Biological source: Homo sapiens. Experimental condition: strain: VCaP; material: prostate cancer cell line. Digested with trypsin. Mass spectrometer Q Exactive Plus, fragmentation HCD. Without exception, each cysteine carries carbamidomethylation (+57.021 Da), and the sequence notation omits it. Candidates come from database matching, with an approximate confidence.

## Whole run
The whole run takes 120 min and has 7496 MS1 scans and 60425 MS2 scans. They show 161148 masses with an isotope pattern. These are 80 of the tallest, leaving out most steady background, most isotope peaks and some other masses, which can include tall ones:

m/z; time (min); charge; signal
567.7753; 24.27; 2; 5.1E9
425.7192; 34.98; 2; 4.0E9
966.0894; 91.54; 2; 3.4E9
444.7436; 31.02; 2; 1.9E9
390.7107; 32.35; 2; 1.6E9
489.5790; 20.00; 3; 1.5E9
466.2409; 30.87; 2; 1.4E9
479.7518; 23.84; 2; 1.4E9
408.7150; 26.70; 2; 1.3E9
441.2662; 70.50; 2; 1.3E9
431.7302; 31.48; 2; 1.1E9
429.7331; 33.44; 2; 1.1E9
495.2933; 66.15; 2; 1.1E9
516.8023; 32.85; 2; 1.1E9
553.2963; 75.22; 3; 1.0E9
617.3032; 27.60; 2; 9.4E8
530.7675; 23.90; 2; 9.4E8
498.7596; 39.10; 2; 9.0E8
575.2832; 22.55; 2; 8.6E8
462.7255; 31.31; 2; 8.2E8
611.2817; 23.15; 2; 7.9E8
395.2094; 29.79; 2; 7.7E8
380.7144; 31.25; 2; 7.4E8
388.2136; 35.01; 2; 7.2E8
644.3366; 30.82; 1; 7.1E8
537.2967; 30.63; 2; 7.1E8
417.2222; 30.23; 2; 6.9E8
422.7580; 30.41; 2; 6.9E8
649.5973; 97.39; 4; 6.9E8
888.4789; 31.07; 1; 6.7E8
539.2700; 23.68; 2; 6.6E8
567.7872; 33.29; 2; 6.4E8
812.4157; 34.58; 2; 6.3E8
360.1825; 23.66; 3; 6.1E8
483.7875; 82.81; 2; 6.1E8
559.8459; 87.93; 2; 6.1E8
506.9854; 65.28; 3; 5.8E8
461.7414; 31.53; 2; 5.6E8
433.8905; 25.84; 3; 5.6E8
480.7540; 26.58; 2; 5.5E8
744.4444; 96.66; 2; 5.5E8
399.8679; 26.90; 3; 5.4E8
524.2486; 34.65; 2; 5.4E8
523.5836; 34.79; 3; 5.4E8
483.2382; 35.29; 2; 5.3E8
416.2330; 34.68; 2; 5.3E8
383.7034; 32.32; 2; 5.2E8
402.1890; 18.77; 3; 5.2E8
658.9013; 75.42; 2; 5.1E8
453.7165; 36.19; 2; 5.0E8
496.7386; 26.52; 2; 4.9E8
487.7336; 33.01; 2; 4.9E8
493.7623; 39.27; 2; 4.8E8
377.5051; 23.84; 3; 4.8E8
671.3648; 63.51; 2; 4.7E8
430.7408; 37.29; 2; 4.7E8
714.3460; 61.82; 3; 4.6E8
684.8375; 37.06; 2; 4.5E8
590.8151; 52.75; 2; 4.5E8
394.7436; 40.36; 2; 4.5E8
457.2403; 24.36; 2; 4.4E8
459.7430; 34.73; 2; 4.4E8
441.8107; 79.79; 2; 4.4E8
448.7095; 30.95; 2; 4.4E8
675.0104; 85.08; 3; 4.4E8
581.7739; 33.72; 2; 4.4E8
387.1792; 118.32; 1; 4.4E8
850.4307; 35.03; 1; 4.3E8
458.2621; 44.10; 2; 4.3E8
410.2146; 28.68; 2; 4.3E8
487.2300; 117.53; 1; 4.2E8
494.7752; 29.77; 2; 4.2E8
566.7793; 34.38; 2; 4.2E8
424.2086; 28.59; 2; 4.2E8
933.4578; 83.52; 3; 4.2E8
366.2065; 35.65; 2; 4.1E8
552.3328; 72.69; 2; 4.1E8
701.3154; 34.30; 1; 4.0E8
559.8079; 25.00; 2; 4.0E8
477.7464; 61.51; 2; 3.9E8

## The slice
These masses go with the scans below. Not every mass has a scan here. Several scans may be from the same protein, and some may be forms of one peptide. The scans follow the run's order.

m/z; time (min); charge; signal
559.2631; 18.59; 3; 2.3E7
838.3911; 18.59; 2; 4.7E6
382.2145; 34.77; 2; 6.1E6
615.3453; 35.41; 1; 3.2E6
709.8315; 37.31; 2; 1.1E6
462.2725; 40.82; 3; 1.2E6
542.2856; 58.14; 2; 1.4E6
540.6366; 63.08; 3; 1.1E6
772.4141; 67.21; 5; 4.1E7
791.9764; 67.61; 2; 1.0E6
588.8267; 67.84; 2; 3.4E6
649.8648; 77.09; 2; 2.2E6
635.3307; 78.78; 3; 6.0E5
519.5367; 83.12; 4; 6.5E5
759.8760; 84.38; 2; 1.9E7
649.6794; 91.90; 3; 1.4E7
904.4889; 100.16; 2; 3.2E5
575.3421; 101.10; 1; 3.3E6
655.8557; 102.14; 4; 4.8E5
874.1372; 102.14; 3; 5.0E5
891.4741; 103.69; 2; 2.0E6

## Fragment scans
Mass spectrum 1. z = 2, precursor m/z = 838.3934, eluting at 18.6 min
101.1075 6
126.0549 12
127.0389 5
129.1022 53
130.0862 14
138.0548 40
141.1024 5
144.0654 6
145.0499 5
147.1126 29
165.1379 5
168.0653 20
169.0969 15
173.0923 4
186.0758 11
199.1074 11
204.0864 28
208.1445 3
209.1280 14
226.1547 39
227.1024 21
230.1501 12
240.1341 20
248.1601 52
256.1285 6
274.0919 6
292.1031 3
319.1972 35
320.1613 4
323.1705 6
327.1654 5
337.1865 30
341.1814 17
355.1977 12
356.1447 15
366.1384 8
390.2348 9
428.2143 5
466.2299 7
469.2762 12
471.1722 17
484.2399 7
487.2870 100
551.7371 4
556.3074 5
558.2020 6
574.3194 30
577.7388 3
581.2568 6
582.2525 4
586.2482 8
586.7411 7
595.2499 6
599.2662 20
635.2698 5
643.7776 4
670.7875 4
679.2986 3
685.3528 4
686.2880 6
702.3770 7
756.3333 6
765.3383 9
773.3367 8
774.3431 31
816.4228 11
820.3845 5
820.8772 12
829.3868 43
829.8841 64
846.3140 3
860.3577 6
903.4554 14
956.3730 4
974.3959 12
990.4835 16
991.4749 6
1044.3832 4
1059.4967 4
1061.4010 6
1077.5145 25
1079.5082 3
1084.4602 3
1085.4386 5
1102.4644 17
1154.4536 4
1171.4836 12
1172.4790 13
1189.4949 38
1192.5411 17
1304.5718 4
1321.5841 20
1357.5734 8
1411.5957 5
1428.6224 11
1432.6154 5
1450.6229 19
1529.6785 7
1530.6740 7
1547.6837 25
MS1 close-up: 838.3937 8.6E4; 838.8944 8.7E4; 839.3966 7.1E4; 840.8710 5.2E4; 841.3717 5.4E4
Annotation:
ion	m/z
y1	147.1126
y2	248.1601
y3	319.1972
y4	390.2348
y5	487.2870
y6	574.3194
y7	702.3770
y8	816.4228
y9	903.4554
y10	990.4835
y11	1077.5145
y12	1192.5411
y13	1321.5841
y14	1450.6229
y15	1547.6837
y15(2+)	774.3431
b2	226.1547
b3	355.1977
b4	484.2399
b5	599.2662
b7	773.3367
b8	860.3577
b9	974.3959
b10	1102.4644
b10(2+)	551.7371
b11	1189.4949
b11(2+)	595.2499
b12(2+)	643.7776
b13	1357.5734
b13(2+)	679.2986
b14	1428.6224
b15	1529.6785
b15(2+)	765.3383
y1-18	129.1022
y1-17	130.0862
y2-18	230.1501
y5-18	469.2762
y6-18	556.3074
y7-17	685.3528
y11-18	1059.4967
y14-18	1432.6154
b2-18	208.1445
b2-17	209.1280
b3-18	337.1865
b4-18	466.2299
b5-18	581.2568
b10-18	1084.4602
b10-17	1085.4386
b11-18	1171.4836
b11-17	1172.4790
b11-18(2+)	586.2482
b11-17(2+)	586.7411
b12-17(2+)	635.2698
b13-17(2+)	670.7875
b14-17	1411.5957
b15-18(2+)	756.3333
a1	101.1075
precursor-18(2+)	829.3868
precursor-17(2+)	829.8841
internal PA-28	141.1024
internal PA	169.0969
internal AT	173.0923
internal PE-28	199.1074
internal PE	227.1024
internal PAA	240.1341
internal SPA	256.1285
internal SPAA	327.1654
internal PAAT	341.1814
internal PEE	356.1447
internal PEED	471.1722
internal PEEDS	558.2020
b15+i	1530.6740
Putative peptide: KPEEDSSSNQSPAATK - 99%

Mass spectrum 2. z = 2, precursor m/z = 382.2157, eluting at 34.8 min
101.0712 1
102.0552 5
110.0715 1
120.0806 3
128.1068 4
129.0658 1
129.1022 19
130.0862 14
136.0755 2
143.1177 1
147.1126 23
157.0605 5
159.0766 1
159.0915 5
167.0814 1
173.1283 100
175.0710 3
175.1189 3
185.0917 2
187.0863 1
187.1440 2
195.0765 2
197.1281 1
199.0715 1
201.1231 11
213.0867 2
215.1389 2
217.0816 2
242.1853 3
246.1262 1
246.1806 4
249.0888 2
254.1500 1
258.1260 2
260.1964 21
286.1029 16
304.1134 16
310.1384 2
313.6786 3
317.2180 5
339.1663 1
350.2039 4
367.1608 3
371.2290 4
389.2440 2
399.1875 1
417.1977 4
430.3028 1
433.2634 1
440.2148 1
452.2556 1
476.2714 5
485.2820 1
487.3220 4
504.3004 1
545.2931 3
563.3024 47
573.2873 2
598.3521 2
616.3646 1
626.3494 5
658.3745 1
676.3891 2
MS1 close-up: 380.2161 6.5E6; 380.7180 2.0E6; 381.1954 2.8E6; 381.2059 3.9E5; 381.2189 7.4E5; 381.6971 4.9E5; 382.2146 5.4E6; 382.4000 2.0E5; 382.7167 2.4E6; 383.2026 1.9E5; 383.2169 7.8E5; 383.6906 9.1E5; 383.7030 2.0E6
Annotation:
ion	m/z
y1	147.1126
y2	260.1964
y4	476.2714
y5	563.3024
y6	676.3891
b2	201.1231
y1-18	129.1022
y1-17	130.0862
y2-18	242.1853
y3-18	371.2290
y5-18	545.2931
y6-18	658.3745
a2	173.1283
internal SS-18	157.0605
internal SS	175.0710
internal SE-18	199.0715
internal SE	217.0816
internal SSE-18	286.1029
internal SSE	304.1134
internal LSSE	417.1977
imm E	102.0552
Putative peptide: SLSSELK - 99%

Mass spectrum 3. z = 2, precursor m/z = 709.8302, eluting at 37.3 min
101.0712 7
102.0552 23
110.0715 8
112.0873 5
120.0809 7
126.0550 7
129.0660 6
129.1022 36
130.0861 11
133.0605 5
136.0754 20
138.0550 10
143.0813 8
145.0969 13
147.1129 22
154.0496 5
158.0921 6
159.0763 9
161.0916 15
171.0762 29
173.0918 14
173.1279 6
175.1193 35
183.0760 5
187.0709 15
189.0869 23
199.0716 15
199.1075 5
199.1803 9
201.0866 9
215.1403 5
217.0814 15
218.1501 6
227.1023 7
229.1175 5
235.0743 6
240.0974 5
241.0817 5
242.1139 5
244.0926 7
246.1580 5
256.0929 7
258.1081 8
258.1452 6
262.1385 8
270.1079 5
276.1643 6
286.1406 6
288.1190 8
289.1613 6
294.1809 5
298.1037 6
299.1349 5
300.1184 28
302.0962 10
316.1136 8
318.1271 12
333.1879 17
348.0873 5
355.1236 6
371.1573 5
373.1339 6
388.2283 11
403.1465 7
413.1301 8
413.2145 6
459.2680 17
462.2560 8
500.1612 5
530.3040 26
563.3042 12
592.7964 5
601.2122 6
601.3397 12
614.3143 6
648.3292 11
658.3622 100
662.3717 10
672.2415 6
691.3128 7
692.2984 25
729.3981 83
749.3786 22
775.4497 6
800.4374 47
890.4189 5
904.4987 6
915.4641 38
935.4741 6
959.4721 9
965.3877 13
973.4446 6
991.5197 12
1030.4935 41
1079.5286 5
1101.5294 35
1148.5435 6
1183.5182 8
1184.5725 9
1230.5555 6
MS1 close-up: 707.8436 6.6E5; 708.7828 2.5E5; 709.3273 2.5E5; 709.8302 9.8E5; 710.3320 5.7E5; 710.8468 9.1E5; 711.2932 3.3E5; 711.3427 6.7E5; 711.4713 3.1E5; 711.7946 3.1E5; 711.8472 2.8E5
Annotation:
ion	m/z
y1	175.1193
y2	246.1580
y4	388.2283
y5	459.2680
y6	530.3040
y7	601.3397
y8	658.3622
y9	729.3981
y10	800.4374
y11	915.4641
y12	1030.4935
y13	1101.5294
y14	1230.5555
b2	189.0869
b3	318.1271
y1-17	158.0921
b2-18	171.0762
b3-18	300.1184
b4-18	371.1573
b6-18	601.2122
b7-18	672.2415
a2	161.0916
internal AG-28	101.0712
internal AG	129.0660
internal AA	143.0813
internal AD-28	159.0763
internal EA-28	173.0918
internal EA-18	183.0760
internal AD	187.0709
internal SE-18	199.0716
internal EA	201.0866
internal SE	217.0814
internal DAA	258.1081
internal SEA-18	270.1079
internal SEA	288.1190
internal EAD-18	298.1037
internal ADD	302.0962
internal EAD	316.1136
internal ADDA	373.1339
internal SEAD	403.1465
imm E	102.0552
imm R-17	112.0873
Putative peptide: TSEADDAAGAAAAAAR - 99%

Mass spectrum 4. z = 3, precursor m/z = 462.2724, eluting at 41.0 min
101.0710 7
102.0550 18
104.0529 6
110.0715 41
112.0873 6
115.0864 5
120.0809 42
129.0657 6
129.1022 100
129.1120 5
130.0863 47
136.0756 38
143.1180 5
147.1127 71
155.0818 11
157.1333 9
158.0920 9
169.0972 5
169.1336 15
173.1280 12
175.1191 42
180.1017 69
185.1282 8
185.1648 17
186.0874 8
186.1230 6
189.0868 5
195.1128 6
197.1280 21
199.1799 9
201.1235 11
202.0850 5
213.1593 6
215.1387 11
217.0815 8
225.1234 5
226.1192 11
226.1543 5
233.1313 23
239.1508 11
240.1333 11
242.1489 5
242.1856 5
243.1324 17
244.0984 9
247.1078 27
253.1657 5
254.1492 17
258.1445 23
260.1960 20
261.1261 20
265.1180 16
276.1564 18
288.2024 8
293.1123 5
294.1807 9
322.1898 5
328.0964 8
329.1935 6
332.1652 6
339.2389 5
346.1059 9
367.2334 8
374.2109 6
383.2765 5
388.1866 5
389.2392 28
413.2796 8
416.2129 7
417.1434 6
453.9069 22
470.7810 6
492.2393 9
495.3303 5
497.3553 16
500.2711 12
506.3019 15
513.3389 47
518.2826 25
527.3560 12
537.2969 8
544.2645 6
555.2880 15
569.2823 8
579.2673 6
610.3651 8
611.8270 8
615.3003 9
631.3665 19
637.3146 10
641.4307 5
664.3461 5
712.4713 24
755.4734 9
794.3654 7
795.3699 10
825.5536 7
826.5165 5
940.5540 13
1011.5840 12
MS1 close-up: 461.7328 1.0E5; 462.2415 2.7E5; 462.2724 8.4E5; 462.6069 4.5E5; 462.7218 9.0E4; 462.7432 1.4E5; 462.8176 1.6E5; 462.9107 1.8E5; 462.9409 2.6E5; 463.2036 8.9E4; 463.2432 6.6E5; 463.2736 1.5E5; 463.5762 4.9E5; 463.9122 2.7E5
Annotation:
ion	m/z
y1	147.1127
y2	260.1960
y5	513.3389
y6	641.4307
y7	755.4734
y8	826.5165
y9	940.5540
y9(2+)	470.7810
y10	1011.5840
y10(2+)	506.3019
b2	261.1261
b3	374.2109
y1-18	129.1022
y1-17	130.0863
y2-18	242.1856
b2-64	197.1280
a2	233.1313
internal PGV	254.1492
internal M[+15.9949]IA	332.1652
internal PGVL	367.2334
imm M	104.0529
Putative peptide: IM[+15.9949]IANANKPGVLK - 99%

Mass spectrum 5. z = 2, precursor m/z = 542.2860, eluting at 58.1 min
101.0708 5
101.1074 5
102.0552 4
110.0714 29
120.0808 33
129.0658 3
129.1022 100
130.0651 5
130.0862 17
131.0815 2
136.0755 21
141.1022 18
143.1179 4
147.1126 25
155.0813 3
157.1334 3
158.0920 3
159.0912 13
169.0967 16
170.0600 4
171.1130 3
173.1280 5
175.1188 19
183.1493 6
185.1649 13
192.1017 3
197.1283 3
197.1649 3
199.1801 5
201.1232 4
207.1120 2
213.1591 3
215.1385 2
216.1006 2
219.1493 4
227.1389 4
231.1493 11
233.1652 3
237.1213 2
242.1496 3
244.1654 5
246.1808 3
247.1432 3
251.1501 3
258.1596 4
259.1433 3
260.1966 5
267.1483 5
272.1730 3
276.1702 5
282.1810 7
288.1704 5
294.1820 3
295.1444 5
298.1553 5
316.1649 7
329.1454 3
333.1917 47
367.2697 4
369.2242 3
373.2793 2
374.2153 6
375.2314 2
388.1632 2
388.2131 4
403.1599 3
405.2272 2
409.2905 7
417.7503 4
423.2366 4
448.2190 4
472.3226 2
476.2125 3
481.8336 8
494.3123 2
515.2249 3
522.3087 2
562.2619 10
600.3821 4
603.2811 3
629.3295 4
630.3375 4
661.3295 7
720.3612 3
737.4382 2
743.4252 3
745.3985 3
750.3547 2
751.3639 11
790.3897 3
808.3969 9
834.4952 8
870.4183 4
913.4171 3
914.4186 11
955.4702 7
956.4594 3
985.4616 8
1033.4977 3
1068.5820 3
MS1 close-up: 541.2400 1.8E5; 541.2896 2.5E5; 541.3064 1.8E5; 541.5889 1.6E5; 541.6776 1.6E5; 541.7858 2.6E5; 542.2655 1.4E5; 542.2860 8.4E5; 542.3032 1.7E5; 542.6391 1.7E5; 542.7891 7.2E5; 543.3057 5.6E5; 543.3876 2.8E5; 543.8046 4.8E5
Annotation:
ion	m/z
y1	147.1126
y2	294.1820
y7	955.4702
b6	790.3897
y1-18	129.1022
y1-17	130.0862
y2-18	276.1702
y3-18	423.2366
a1	101.1074
imm E	102.0552
imm F	120.0808
Putative peptide: KDENRFFK - 90%

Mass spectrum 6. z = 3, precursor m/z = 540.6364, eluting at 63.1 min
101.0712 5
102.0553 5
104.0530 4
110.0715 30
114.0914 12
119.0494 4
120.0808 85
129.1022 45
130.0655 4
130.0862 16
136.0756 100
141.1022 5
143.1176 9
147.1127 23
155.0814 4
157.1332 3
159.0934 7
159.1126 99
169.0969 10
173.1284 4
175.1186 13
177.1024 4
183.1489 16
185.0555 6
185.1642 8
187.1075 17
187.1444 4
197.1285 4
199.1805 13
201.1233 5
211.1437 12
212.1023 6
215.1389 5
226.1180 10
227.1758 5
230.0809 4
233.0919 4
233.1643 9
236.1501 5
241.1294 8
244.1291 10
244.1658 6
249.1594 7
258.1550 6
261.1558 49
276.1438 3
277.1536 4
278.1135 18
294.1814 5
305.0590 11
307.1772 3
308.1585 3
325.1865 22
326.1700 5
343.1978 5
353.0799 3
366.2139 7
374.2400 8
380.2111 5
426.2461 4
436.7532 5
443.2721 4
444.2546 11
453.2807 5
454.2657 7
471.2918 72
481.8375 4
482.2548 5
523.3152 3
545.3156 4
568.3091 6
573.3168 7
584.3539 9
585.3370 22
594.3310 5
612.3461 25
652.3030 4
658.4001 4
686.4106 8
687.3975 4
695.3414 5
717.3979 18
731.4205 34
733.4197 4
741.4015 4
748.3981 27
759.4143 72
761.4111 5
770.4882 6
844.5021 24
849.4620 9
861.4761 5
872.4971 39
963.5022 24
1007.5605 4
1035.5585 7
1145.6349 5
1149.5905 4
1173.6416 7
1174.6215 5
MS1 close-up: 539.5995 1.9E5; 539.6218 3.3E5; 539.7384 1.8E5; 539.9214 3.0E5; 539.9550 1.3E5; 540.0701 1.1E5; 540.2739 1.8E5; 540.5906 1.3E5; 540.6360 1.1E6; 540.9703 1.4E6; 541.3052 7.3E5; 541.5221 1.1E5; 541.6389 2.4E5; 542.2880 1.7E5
Annotation:
ion	m/z
y1	147.1127
y2	261.1558
y3	374.2400
y4	471.2918
y4(2+)	236.1501
y5	585.3370
y6	748.3981
y7	861.4761
y12(2+)	717.3979
b2	187.1075
b4	444.2546
b6	612.3461
b7	759.4143
b7(2+)	380.2111
b8	872.4971
b8(2+)	436.7532
b9	1035.5585
y1-18	129.1022
y1-17	130.0862
y2-17	244.1291
y4-18	453.2807
y4-17	454.2657
y5-17	568.3091
b2-18	169.0969
b4-18	426.2461
b6-18	594.3310
b7-18	741.4015
a2	159.1126
a6	584.3539
a7	731.4205
a8	844.5021
a9	1007.5605
internal VT-28	173.1284
internal PL-28	183.1489
internal VT	201.1233
internal PL	211.1437
internal NP	212.1023
internal LY-28	249.1594
internal TR	258.1550
internal LY	277.1536
internal YN	278.1135
internal NPL	325.1865
imm F	120.0808
imm Y	136.0756
Putative peptide: SVTRPAFLYNPLNK - 99%

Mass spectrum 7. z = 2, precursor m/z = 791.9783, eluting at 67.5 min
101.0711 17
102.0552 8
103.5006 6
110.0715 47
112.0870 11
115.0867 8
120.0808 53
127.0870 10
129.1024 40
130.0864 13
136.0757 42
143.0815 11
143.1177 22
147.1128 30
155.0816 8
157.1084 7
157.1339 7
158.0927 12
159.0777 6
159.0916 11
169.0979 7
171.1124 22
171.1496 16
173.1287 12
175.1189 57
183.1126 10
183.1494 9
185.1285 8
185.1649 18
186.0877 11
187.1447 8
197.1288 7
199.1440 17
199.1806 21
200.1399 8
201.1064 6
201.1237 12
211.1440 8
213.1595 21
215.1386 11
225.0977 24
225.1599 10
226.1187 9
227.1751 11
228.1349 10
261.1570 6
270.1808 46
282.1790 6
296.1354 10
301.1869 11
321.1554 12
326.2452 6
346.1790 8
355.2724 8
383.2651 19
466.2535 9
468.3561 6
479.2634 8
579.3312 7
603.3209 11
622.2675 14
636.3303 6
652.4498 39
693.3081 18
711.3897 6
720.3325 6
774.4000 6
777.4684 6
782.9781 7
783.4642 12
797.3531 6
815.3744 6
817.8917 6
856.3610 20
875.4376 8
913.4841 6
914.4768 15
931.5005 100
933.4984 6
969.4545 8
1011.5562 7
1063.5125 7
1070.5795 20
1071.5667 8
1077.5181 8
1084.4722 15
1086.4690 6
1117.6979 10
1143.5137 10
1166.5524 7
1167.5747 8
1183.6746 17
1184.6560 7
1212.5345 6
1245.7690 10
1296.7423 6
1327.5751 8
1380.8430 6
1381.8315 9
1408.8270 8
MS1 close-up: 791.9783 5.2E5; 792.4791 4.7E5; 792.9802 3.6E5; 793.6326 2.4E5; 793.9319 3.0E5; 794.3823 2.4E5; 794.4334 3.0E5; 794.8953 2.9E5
Annotation:
ion	m/z
y1	175.1189
y8	931.5005
y8(2+)	466.2535
b2	171.1124
b3	270.1808
b4	383.2651
b6	652.4498
b11	1117.6979
b12	1245.7690
b13	1408.8270
y1-18	157.1084
y1-17	158.0927
y2-17	321.1554
y8-18	913.4841
y8-17	914.4768
y9-17	1070.5795
y11-17	1296.7423
a2	143.1177
a4	355.2724
a13	1380.8430
precursor-17(2+)	783.4642
internal LVL	326.2452
imm Q	101.0711
imm R-17	112.0870
imm Y	136.0757
Putative peptide: GLVLLRPPASLQYR - 99%

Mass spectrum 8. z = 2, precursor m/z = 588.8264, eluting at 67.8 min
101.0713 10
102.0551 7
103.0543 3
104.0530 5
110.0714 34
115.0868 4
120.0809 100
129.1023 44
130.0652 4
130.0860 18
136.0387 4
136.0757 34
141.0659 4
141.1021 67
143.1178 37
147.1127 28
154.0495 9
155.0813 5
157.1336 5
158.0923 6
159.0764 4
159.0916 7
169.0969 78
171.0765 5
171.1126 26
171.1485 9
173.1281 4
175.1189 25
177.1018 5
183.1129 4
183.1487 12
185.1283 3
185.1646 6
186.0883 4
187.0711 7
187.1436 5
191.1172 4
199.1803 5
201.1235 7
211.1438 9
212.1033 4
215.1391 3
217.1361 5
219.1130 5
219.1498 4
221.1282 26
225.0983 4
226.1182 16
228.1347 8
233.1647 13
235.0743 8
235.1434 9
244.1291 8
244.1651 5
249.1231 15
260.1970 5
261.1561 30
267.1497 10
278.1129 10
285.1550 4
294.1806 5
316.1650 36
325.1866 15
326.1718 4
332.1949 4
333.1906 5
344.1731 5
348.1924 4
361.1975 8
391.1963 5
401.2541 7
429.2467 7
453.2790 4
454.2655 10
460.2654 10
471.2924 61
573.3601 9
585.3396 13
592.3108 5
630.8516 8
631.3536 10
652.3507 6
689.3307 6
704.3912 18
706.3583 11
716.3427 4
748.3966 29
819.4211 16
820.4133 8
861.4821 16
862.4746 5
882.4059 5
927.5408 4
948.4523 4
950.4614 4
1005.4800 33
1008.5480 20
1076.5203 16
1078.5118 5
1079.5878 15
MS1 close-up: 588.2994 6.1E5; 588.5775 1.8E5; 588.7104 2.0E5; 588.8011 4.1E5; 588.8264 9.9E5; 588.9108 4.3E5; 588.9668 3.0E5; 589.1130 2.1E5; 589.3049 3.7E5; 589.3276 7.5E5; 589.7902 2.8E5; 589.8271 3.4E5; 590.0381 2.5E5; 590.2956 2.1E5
Compared with scan 6, this peptide measures about 443.25 Da lighter. Recurring here: that scan's y1, y2, y4, y5, y6 and y7. Moved by the same mass: scan 6's b6 to 169.0969 (b2 here), b7 to 316.1650 (b3 here), b8 to 429.2467 (b4 here), b9 to 592.3108 (b5 here).
Annotation:
ion	m/z
y1	147.1127
y2	261.1561
y4	471.2924
y5	585.3396
y6	748.3966
y7	861.4821
y8	1008.5480
y9	1079.5878
b2	169.0969
b3	316.1650
b4	429.2467
b5	592.3108
b6	706.3583
y1-18	129.1023
y1-17	130.0860
y2-17	244.1291
y4-18	453.2790
y4-17	454.2655
b6-17	689.3307
a2	141.1021
a4	401.2541
internal PL-28	183.1487
internal AF-28	191.1172
internal PL	211.1438
internal NP	212.1033
internal AF	219.1130
internal LN	228.1347
internal YN	278.1129
internal NPL	325.1866
internal AFL	332.1949
internal LYN	391.1963
imm F	120.0809
imm Y	136.0757
Putative peptide: PAFLYNPLNK - 99%

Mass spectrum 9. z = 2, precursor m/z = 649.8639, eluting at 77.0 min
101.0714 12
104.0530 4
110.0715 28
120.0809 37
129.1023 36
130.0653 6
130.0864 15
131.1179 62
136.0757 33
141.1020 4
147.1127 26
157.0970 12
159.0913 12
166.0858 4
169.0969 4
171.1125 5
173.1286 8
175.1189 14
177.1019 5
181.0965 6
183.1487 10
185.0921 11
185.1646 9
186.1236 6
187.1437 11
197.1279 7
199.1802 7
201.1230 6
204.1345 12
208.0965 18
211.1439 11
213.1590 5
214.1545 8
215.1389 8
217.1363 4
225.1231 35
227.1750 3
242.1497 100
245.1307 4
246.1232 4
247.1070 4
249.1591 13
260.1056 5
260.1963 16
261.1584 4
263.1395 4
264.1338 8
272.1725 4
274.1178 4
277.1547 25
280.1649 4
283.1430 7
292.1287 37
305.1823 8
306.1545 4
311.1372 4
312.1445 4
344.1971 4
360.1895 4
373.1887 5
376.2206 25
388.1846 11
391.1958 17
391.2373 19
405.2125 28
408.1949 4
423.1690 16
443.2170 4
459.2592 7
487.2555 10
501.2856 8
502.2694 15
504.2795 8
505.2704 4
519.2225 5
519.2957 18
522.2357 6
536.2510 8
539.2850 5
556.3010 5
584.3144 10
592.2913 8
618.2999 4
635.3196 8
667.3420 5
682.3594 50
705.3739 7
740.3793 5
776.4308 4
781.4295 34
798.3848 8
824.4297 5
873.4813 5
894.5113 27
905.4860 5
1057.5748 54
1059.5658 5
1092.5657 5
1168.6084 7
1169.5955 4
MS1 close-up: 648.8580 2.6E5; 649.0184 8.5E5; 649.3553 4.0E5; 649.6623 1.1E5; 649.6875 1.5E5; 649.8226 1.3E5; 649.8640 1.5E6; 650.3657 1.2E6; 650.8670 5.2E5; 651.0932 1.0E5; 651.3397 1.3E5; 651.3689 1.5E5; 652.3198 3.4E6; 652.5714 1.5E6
Annotation:
ion	m/z
y1	147.1127
y2	260.1963
y3	391.2373
y4	519.2957
y5	682.3594
y6	781.4295
y7	894.5113
y8	1057.5748
b2	242.1497
b3	405.2125
y1-18	129.1023
y1-17	130.0864
y4-18	501.2856
y4-17	502.2694
y9-17	1168.6084
b2-17	225.1231
b3-17	388.1846
a2	214.1545
internal QML	373.1887
internal YLV	376.2206
internal VYQ	391.1958
internal YQM	423.1690
internal QYLV	504.2795
internal VYQM	522.2357
internal YQML	536.2510
internal YLVY	539.2850
imm Q	101.0714
imm M	104.0530
imm Y	136.0757
Putative peptide: IQYLVYQMLK - 99%

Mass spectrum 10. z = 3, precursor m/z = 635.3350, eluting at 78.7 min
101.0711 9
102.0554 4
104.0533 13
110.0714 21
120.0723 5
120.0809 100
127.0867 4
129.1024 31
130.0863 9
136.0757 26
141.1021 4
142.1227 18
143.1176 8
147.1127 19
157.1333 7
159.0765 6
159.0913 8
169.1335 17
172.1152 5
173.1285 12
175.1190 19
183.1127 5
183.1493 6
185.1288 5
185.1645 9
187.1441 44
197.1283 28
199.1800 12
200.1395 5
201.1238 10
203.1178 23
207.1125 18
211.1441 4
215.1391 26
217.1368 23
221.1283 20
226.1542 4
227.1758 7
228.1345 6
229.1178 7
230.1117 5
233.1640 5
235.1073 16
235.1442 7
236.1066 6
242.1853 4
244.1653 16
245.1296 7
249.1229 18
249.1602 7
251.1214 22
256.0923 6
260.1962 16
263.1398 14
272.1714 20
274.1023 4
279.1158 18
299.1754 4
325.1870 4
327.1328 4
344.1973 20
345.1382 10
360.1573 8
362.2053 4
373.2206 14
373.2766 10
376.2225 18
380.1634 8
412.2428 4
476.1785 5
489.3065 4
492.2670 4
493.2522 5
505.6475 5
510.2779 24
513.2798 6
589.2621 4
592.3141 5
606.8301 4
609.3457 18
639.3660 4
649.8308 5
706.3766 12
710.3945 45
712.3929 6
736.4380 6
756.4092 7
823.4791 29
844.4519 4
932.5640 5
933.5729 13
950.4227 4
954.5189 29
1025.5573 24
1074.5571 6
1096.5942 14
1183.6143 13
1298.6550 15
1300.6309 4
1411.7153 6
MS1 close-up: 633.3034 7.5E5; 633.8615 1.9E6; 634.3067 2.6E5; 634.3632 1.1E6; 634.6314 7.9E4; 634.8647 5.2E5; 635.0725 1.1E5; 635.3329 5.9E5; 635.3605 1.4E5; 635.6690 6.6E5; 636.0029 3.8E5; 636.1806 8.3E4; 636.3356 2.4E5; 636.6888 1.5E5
Annotation:
ion	m/z
y1	175.1190
y2	272.1714
y3	373.2206
y4	510.2779
y5	609.3457
y6	710.3945
y7	823.4791
y7(2+)	412.2428
y8	954.5189
y9	1025.5573
y9(2+)	513.2798
y10	1096.5942
y11	1183.6143
y11(2+)	592.3141
y12	1298.6550
y12(2+)	649.8308
y13(2+)	706.3766
b2	215.1391
b3	362.2053
b4	493.2522
y4-18	492.2670
b2-18	197.1283
b3-18	344.1973
a2	187.1441
internal SA	159.0765
internal TV-28	173.1285
internal TV-18	183.1127
internal TV	201.1238
internal ML-28	217.1368
internal TF-28	221.1283
internal LD	229.1178
internal SAA	230.1117
internal ML	245.1296
internal TF	249.1229
internal FM-28	251.1214
internal DSA-18	256.0923
internal DSA	274.1023
internal FM	279.1158
internal DSAA	345.1382
internal MLD	360.1573
internal TFM	380.1634
imm M	104.0533
imm H	110.0714
imm F	120.0809
Putative peptide: ITFMLDSAAMITVHTPR - 99%

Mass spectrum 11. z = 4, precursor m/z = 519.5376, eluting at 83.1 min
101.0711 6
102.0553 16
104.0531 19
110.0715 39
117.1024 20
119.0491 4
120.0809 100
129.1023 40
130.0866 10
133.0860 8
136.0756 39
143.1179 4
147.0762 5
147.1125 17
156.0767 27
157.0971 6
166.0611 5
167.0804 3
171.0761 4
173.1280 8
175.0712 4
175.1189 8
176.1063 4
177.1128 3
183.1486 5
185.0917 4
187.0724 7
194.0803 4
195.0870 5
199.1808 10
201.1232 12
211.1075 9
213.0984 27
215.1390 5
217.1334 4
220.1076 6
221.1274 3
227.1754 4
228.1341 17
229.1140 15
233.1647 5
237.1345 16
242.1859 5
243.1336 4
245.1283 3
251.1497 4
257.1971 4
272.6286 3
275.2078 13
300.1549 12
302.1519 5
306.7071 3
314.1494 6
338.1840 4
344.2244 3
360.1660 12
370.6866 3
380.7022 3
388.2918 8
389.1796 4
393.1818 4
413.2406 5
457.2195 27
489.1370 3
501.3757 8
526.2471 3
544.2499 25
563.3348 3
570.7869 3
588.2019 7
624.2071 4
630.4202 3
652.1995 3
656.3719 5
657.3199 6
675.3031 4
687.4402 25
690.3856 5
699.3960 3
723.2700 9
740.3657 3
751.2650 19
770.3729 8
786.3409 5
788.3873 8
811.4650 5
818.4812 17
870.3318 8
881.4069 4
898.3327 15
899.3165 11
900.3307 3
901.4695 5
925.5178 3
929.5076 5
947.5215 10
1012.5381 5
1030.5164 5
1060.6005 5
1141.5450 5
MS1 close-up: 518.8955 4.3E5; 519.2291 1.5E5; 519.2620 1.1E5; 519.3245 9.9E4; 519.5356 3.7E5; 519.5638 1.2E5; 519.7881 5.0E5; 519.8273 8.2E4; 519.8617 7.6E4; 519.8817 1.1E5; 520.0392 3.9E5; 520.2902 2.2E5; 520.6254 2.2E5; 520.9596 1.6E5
Annotation:
ion	m/z
y1	147.1125
y2	275.2078
y3	388.2918
y4	501.3757
y5	630.4202
y6	687.4402
y6(2+)	344.2244
y7	818.4812
y8	947.5215
y9	1060.6005
y12(2+)	699.3960
b2	228.1341
y1-18	129.1023
y1-17	130.0866
y2-18	257.1971
y5-18(2+)	306.7071
y8-18	929.5076
y12-18(2+)	690.3856
b2-17	211.1075
internal GEL	300.1549
internal LHS	338.1840
internal GELL	413.2406
imm Q	101.0711
imm E	102.0553
imm M	104.0531
imm H	110.0715
imm Y	136.0756
Putative peptide: VQSSYLHSLLEMGELLKK - 99%

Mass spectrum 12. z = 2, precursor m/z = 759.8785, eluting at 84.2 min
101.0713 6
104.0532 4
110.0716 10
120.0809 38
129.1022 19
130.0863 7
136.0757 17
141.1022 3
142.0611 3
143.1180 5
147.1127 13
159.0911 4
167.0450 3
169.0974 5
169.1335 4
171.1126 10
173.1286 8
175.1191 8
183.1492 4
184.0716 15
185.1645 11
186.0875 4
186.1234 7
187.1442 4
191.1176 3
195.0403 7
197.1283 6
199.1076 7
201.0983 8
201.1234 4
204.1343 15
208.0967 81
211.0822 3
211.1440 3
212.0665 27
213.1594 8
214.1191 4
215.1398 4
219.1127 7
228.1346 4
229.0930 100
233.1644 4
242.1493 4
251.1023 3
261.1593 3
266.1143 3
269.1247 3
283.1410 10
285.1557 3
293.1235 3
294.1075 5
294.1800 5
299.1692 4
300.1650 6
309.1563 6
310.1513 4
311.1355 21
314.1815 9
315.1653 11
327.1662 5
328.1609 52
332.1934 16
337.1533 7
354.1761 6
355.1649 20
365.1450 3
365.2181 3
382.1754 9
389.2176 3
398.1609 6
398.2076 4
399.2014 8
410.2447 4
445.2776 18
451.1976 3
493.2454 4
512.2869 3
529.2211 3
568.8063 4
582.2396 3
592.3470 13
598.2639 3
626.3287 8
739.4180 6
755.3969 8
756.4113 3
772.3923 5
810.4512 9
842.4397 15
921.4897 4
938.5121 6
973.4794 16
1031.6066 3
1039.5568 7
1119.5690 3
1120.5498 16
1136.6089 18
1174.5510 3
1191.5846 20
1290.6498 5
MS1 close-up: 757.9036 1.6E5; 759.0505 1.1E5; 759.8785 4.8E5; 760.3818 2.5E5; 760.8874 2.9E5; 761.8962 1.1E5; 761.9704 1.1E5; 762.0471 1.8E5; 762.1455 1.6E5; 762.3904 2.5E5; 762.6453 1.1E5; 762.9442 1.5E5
Annotation:
ion	m/z
y1	147.1127
y2	204.1343
y3	332.1934
y4	445.2776
y5	592.3470
y7	842.4397
y8	973.4794
y9	1120.5498
y10	1191.5846
y11	1290.6498
b2	229.0930
b3	328.1609
b4	399.2014
y1-18	129.1022
y1-17	130.0863
y2-18	186.1234
y3-18	314.1815
y3-17	315.1653
y10-17	1174.5510
b2-18	211.0822
b2-17	212.0665
b3-18	310.1513
b3-17	311.1355
b4-17	382.1754
a2	201.0983
a3	300.1650
internal VA-28	143.1180
internal VA	171.1126
internal QG	186.0875
internal AF-28	191.1176
internal NV	214.1191
internal AF	219.1127
internal FL-28	233.1644
internal LQ	242.1493
internal SY	251.1023
internal FL	261.1593
internal NVA	285.1557
internal LQG	299.1692
internal FLQ	389.2176
imm Q	101.0713
imm M	104.0532
imm F	120.0809
imm Y	136.0757
Putative peptide: NNVAFMSYFLQGK - 99%

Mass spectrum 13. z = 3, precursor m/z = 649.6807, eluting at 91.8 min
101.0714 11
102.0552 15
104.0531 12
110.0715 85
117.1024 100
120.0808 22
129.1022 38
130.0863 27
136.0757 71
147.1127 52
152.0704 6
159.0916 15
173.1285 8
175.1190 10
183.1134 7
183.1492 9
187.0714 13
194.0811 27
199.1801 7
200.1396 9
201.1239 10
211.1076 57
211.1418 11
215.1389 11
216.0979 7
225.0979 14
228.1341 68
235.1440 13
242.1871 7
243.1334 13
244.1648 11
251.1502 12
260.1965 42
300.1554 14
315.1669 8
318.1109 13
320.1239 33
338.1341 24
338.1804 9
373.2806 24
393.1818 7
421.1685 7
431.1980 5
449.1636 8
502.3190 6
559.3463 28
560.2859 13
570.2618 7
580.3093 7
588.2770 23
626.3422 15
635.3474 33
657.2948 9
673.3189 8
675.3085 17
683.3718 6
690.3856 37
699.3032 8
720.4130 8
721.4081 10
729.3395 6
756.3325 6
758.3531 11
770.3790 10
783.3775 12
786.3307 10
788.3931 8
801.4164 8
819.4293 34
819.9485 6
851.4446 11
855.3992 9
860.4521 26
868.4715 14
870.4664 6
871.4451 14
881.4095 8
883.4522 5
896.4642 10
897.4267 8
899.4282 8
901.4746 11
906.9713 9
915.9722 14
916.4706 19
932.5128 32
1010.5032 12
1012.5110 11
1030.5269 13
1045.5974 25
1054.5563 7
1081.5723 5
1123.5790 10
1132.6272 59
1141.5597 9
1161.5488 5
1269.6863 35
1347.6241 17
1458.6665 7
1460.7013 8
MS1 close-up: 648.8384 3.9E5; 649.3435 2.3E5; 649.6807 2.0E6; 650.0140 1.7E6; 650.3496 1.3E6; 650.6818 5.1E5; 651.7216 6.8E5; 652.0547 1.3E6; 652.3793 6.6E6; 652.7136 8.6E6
Relative to scan 11, the neutral mass is about 128.10 Da lighter. Recurring here: scan 11's b2 and y1. Moved by the same mass: scan 11's y3 to 260.1965 (y2 here), y4 to 373.2806 (y3 here), y5 to 502.3190 (y4 here), y6 to 559.3463 (y5 here), y7 to 690.3856 (y6 here).
Annotation:
ion	m/z
y1	147.1127
y2	260.1965
y3	373.2806
y4	502.3190
y5	559.3463
y6	690.3856
y7	819.4293
y8	932.5128
y9	1045.5974
y10	1132.6272
y11	1269.6863
y11(2+)	635.3474
y15(2+)	860.4521
b2	228.1341
b3	315.1669
y1-18	129.1022
y1-17	130.0863
y2-18	242.1871
y7-18	801.4164
y11-18(2+)	626.3422
y12-17(2+)	683.3718
y15-18(2+)	851.4446
y16-17(2+)	915.9722
b2-17	211.1076
a2	200.1396
internal SL-28	173.1285
internal SL-18	183.1134
internal GE	187.0714
internal SL	201.1239
internal LE-28	215.1389
internal QS	216.0979
internal HS	225.0979
internal LE	243.1334
internal LH	251.1502
internal GEL	300.1554
internal EMG	318.1109
internal SSY-18	320.1239
internal SSY	338.1341
internal LHS	338.1804
internal LEMG	431.1980
imm Q	101.0714
imm E	102.0552
imm M	104.0531
imm H	110.0715
imm Y	136.0757
y16-17(2+)+i	916.4706
Putative peptide: VQSSYLHSLLEMGELLK - 99%

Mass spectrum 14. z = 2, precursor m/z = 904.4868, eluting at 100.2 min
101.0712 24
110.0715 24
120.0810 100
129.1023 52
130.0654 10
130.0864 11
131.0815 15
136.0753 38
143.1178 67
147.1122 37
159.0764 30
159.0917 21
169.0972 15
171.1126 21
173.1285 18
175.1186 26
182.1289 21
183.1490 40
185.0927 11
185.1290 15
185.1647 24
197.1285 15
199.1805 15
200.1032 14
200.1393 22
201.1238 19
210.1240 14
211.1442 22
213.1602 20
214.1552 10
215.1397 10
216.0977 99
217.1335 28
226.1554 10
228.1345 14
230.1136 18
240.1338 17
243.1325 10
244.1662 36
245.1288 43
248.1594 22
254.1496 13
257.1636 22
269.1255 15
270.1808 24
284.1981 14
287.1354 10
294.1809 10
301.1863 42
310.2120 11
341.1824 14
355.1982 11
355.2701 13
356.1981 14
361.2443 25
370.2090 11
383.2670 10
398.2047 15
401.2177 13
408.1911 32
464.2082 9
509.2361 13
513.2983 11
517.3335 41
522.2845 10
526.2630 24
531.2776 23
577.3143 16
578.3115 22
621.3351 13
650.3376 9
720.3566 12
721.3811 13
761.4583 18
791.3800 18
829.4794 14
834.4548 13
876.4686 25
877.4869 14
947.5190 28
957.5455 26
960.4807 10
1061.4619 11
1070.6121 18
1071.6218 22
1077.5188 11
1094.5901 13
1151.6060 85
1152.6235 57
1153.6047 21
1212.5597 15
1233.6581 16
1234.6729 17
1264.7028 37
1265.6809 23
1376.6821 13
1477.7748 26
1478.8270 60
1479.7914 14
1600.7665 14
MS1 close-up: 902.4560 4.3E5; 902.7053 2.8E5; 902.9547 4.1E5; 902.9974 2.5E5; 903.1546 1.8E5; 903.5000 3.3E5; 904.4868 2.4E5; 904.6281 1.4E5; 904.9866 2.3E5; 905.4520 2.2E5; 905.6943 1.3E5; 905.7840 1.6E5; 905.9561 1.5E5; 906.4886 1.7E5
Annotation:
ion	m/z
y1	147.1122
y2	248.1594
y3	361.2443
y5	517.3335
y7	761.4583
y9	947.5190
y10	1094.5901
y11	1151.6060
y12	1264.7028
y1-18	129.1023
y1-17	130.0864
b3-18	240.1338
b5-18	398.2047
b6-18	526.2630
internal GTQ-18	269.1255
internal GVL	270.1808
internal GTQ	287.1354
internal LMGV	401.2177
imm Q	101.0712
imm F	120.0810
Putative peptide: GSLGTQIGFADLMGVLTK - 99%

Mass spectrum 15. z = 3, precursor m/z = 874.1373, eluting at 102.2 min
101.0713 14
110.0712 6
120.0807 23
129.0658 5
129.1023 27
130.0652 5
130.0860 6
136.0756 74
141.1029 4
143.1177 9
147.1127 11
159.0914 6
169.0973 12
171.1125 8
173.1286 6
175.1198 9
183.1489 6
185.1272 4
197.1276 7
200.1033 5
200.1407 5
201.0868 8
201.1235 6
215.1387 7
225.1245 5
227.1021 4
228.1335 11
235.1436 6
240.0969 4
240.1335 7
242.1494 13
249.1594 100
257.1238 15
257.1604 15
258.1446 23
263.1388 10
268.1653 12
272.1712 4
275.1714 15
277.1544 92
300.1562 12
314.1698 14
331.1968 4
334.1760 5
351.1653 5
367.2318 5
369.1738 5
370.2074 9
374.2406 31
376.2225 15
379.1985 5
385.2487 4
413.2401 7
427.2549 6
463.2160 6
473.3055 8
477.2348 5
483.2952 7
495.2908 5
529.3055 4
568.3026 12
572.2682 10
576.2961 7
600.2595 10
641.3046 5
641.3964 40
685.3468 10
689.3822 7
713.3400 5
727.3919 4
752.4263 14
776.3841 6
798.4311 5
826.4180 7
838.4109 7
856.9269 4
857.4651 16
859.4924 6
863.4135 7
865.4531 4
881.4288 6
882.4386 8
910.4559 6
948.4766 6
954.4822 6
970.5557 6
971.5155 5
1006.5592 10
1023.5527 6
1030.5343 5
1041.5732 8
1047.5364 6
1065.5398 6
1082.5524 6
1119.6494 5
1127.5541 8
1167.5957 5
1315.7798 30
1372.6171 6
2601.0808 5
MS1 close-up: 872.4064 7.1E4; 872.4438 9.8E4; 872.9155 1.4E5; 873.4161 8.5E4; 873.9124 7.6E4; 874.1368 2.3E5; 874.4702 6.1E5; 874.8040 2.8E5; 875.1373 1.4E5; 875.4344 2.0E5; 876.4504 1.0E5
Annotation:
ion	m/z
y1	147.1127
y2	275.1714
y3	374.2406
y4	473.3055
y6	641.3964
y8	857.4651
y9	970.5557
y10	1041.5732
b2	277.1544
b3	376.2225
b5	600.2595
b6	713.3400
b7	826.4180
b8	954.4822
b9	1082.5524
y1-18	129.1023
y1-17	130.0860
y2-18	257.1604
y2-17	258.1446
y7-18	752.4263
a2	249.1594
a5	572.2682
a6	685.3468
a7	798.4311
internal PA-28	141.1029
internal VA-28	143.1177
internal PA	169.0973
internal VA	171.1125
internal LS-28	173.1286
internal AL	185.1272
internal QA	200.1033
internal VQ-28	200.1407
internal LS	201.1235
internal EP	227.1021
internal VQ	228.1335
internal YV-28	235.1436
internal IQ	242.1494
internal QQ	257.1238
internal YV	263.1388
internal PAV	268.1653
internal YVA	334.1760
internal PAVV	367.2318
internal IQQ	370.2074
internal LIQQ	483.2952
internal PAVVQ	495.2908
imm Q	101.0713
imm Y	136.0756
Putative peptide: IYVAELIQQLQQQALSEPAVVQK with an aluminium ion in place of three protons (+23.958 Da); the site is not settled - 90%

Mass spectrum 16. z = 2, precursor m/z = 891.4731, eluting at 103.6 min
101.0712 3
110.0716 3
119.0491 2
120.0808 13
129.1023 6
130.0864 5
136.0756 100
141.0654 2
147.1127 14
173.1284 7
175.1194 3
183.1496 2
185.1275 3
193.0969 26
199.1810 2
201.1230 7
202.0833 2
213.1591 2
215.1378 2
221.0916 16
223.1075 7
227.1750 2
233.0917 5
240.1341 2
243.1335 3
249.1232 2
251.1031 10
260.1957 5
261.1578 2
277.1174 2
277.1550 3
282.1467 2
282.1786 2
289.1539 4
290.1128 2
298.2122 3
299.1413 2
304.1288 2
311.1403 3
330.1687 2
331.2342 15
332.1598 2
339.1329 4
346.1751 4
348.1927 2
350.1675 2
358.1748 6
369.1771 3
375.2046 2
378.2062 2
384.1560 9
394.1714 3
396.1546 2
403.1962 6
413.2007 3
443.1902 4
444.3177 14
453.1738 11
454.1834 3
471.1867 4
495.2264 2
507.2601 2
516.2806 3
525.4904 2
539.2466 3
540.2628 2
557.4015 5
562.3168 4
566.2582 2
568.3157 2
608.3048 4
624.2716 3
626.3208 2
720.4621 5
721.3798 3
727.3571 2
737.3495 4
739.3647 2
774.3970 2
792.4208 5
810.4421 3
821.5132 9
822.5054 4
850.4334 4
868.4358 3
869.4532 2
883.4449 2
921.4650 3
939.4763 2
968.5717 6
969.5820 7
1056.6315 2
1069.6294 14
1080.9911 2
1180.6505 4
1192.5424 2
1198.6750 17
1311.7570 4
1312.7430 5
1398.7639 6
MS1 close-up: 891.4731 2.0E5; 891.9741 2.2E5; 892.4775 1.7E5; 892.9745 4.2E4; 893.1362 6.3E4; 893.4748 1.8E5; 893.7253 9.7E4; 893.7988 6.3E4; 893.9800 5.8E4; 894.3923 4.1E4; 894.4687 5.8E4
Annotation:
ion	m/z
y1	147.1127
y2	260.1957
y3	331.2342
y4	444.3177
y5	557.4015
y6	720.4621
y7	821.5132
y8	968.5717
y9	1069.6294
y10	1198.6750
y11	1311.7570
b2	221.0916
b3	384.1560
b4	471.1867
y1-18	129.1023
y1-17	130.0864
y10-18	1180.6505
b4-18	453.1738
b5-18	566.2582
a2	193.0969
a4	443.1902
internal SL-28	173.1284
internal LA	185.1275
internal LL-28	199.1810
internal SL	201.1230
internal LE-28	215.1378
internal YS-28	223.1075
internal LL	227.1750
internal YS-18	233.0917
internal LE	243.1335
internal TF	249.1232
internal YS	251.1031
internal YL	277.1550
internal LLA	298.2122
imm F	120.0808
imm Y	136.0756
y8+i	969.5820
Putative peptide: GYYSLETFTYLLALK - 99%

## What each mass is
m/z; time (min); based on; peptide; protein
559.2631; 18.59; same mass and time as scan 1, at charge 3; KPEEDSSSNQSPAATK; RTN1
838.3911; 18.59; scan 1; KPEEDSSSNQSPAATK; RTN1
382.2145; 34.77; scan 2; SLSSELK; TRAPPC8
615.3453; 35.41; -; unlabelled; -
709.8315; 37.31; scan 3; TSEADDAAGAAAAAAR; JMY
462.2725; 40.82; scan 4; IM[+15.9949]IANANKPGVLK; CLGN
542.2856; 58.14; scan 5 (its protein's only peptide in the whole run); KDENRFFK; TRIM31 (rests on one peptide)
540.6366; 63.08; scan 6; SVTRPAFLYNPLNK; C1orf52
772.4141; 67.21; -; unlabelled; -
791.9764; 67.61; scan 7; GLVLLRPPASLQYR; POP1
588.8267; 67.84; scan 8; PAFLYNPLNK; C1orf52
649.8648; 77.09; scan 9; IQYLVYQMLK; MAPK13
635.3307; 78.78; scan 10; ITFMLDSAAMITVHTPR; UBLCP1
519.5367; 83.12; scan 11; VQSSYLHSLLEMGELLKK; NAA25
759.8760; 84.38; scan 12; NNVAFMSYFLQGK; COPB2
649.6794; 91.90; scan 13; VQSSYLHSLLEMGELLK; NAA25
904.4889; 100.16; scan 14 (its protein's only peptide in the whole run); GSLGTQIGFADLMGVLTK; FEM1A (rests on one peptide)
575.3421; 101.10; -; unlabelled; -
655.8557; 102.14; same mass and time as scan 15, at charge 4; IYVAELIQQLQQQALSEPAVVQK with an aluminium ion in place of three protons (+23.958 Da); the site is not settled; MRPL28
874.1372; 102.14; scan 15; IYVAELIQQLQQQALSEPAVVQK, carrying an aluminium ion in place of three protons (+23.958 Da) at an undetermined site; MRPL28
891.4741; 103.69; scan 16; GYYSLETFTYLLALK; PPP6C

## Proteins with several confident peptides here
- Scans 6 and 8: 2 peptides of UPF0690 protein C1orf52 (C1orf52, Q8N6N3). These scans cover residues 65-78 of its 182 residues.
- Scans 11 and 13: 2 peptides of N-alpha-acetyltransferase 25, NatB auxiliary subunit (NAA25, Q14CX7). These scans cover residues 945-962 of its 972 residues.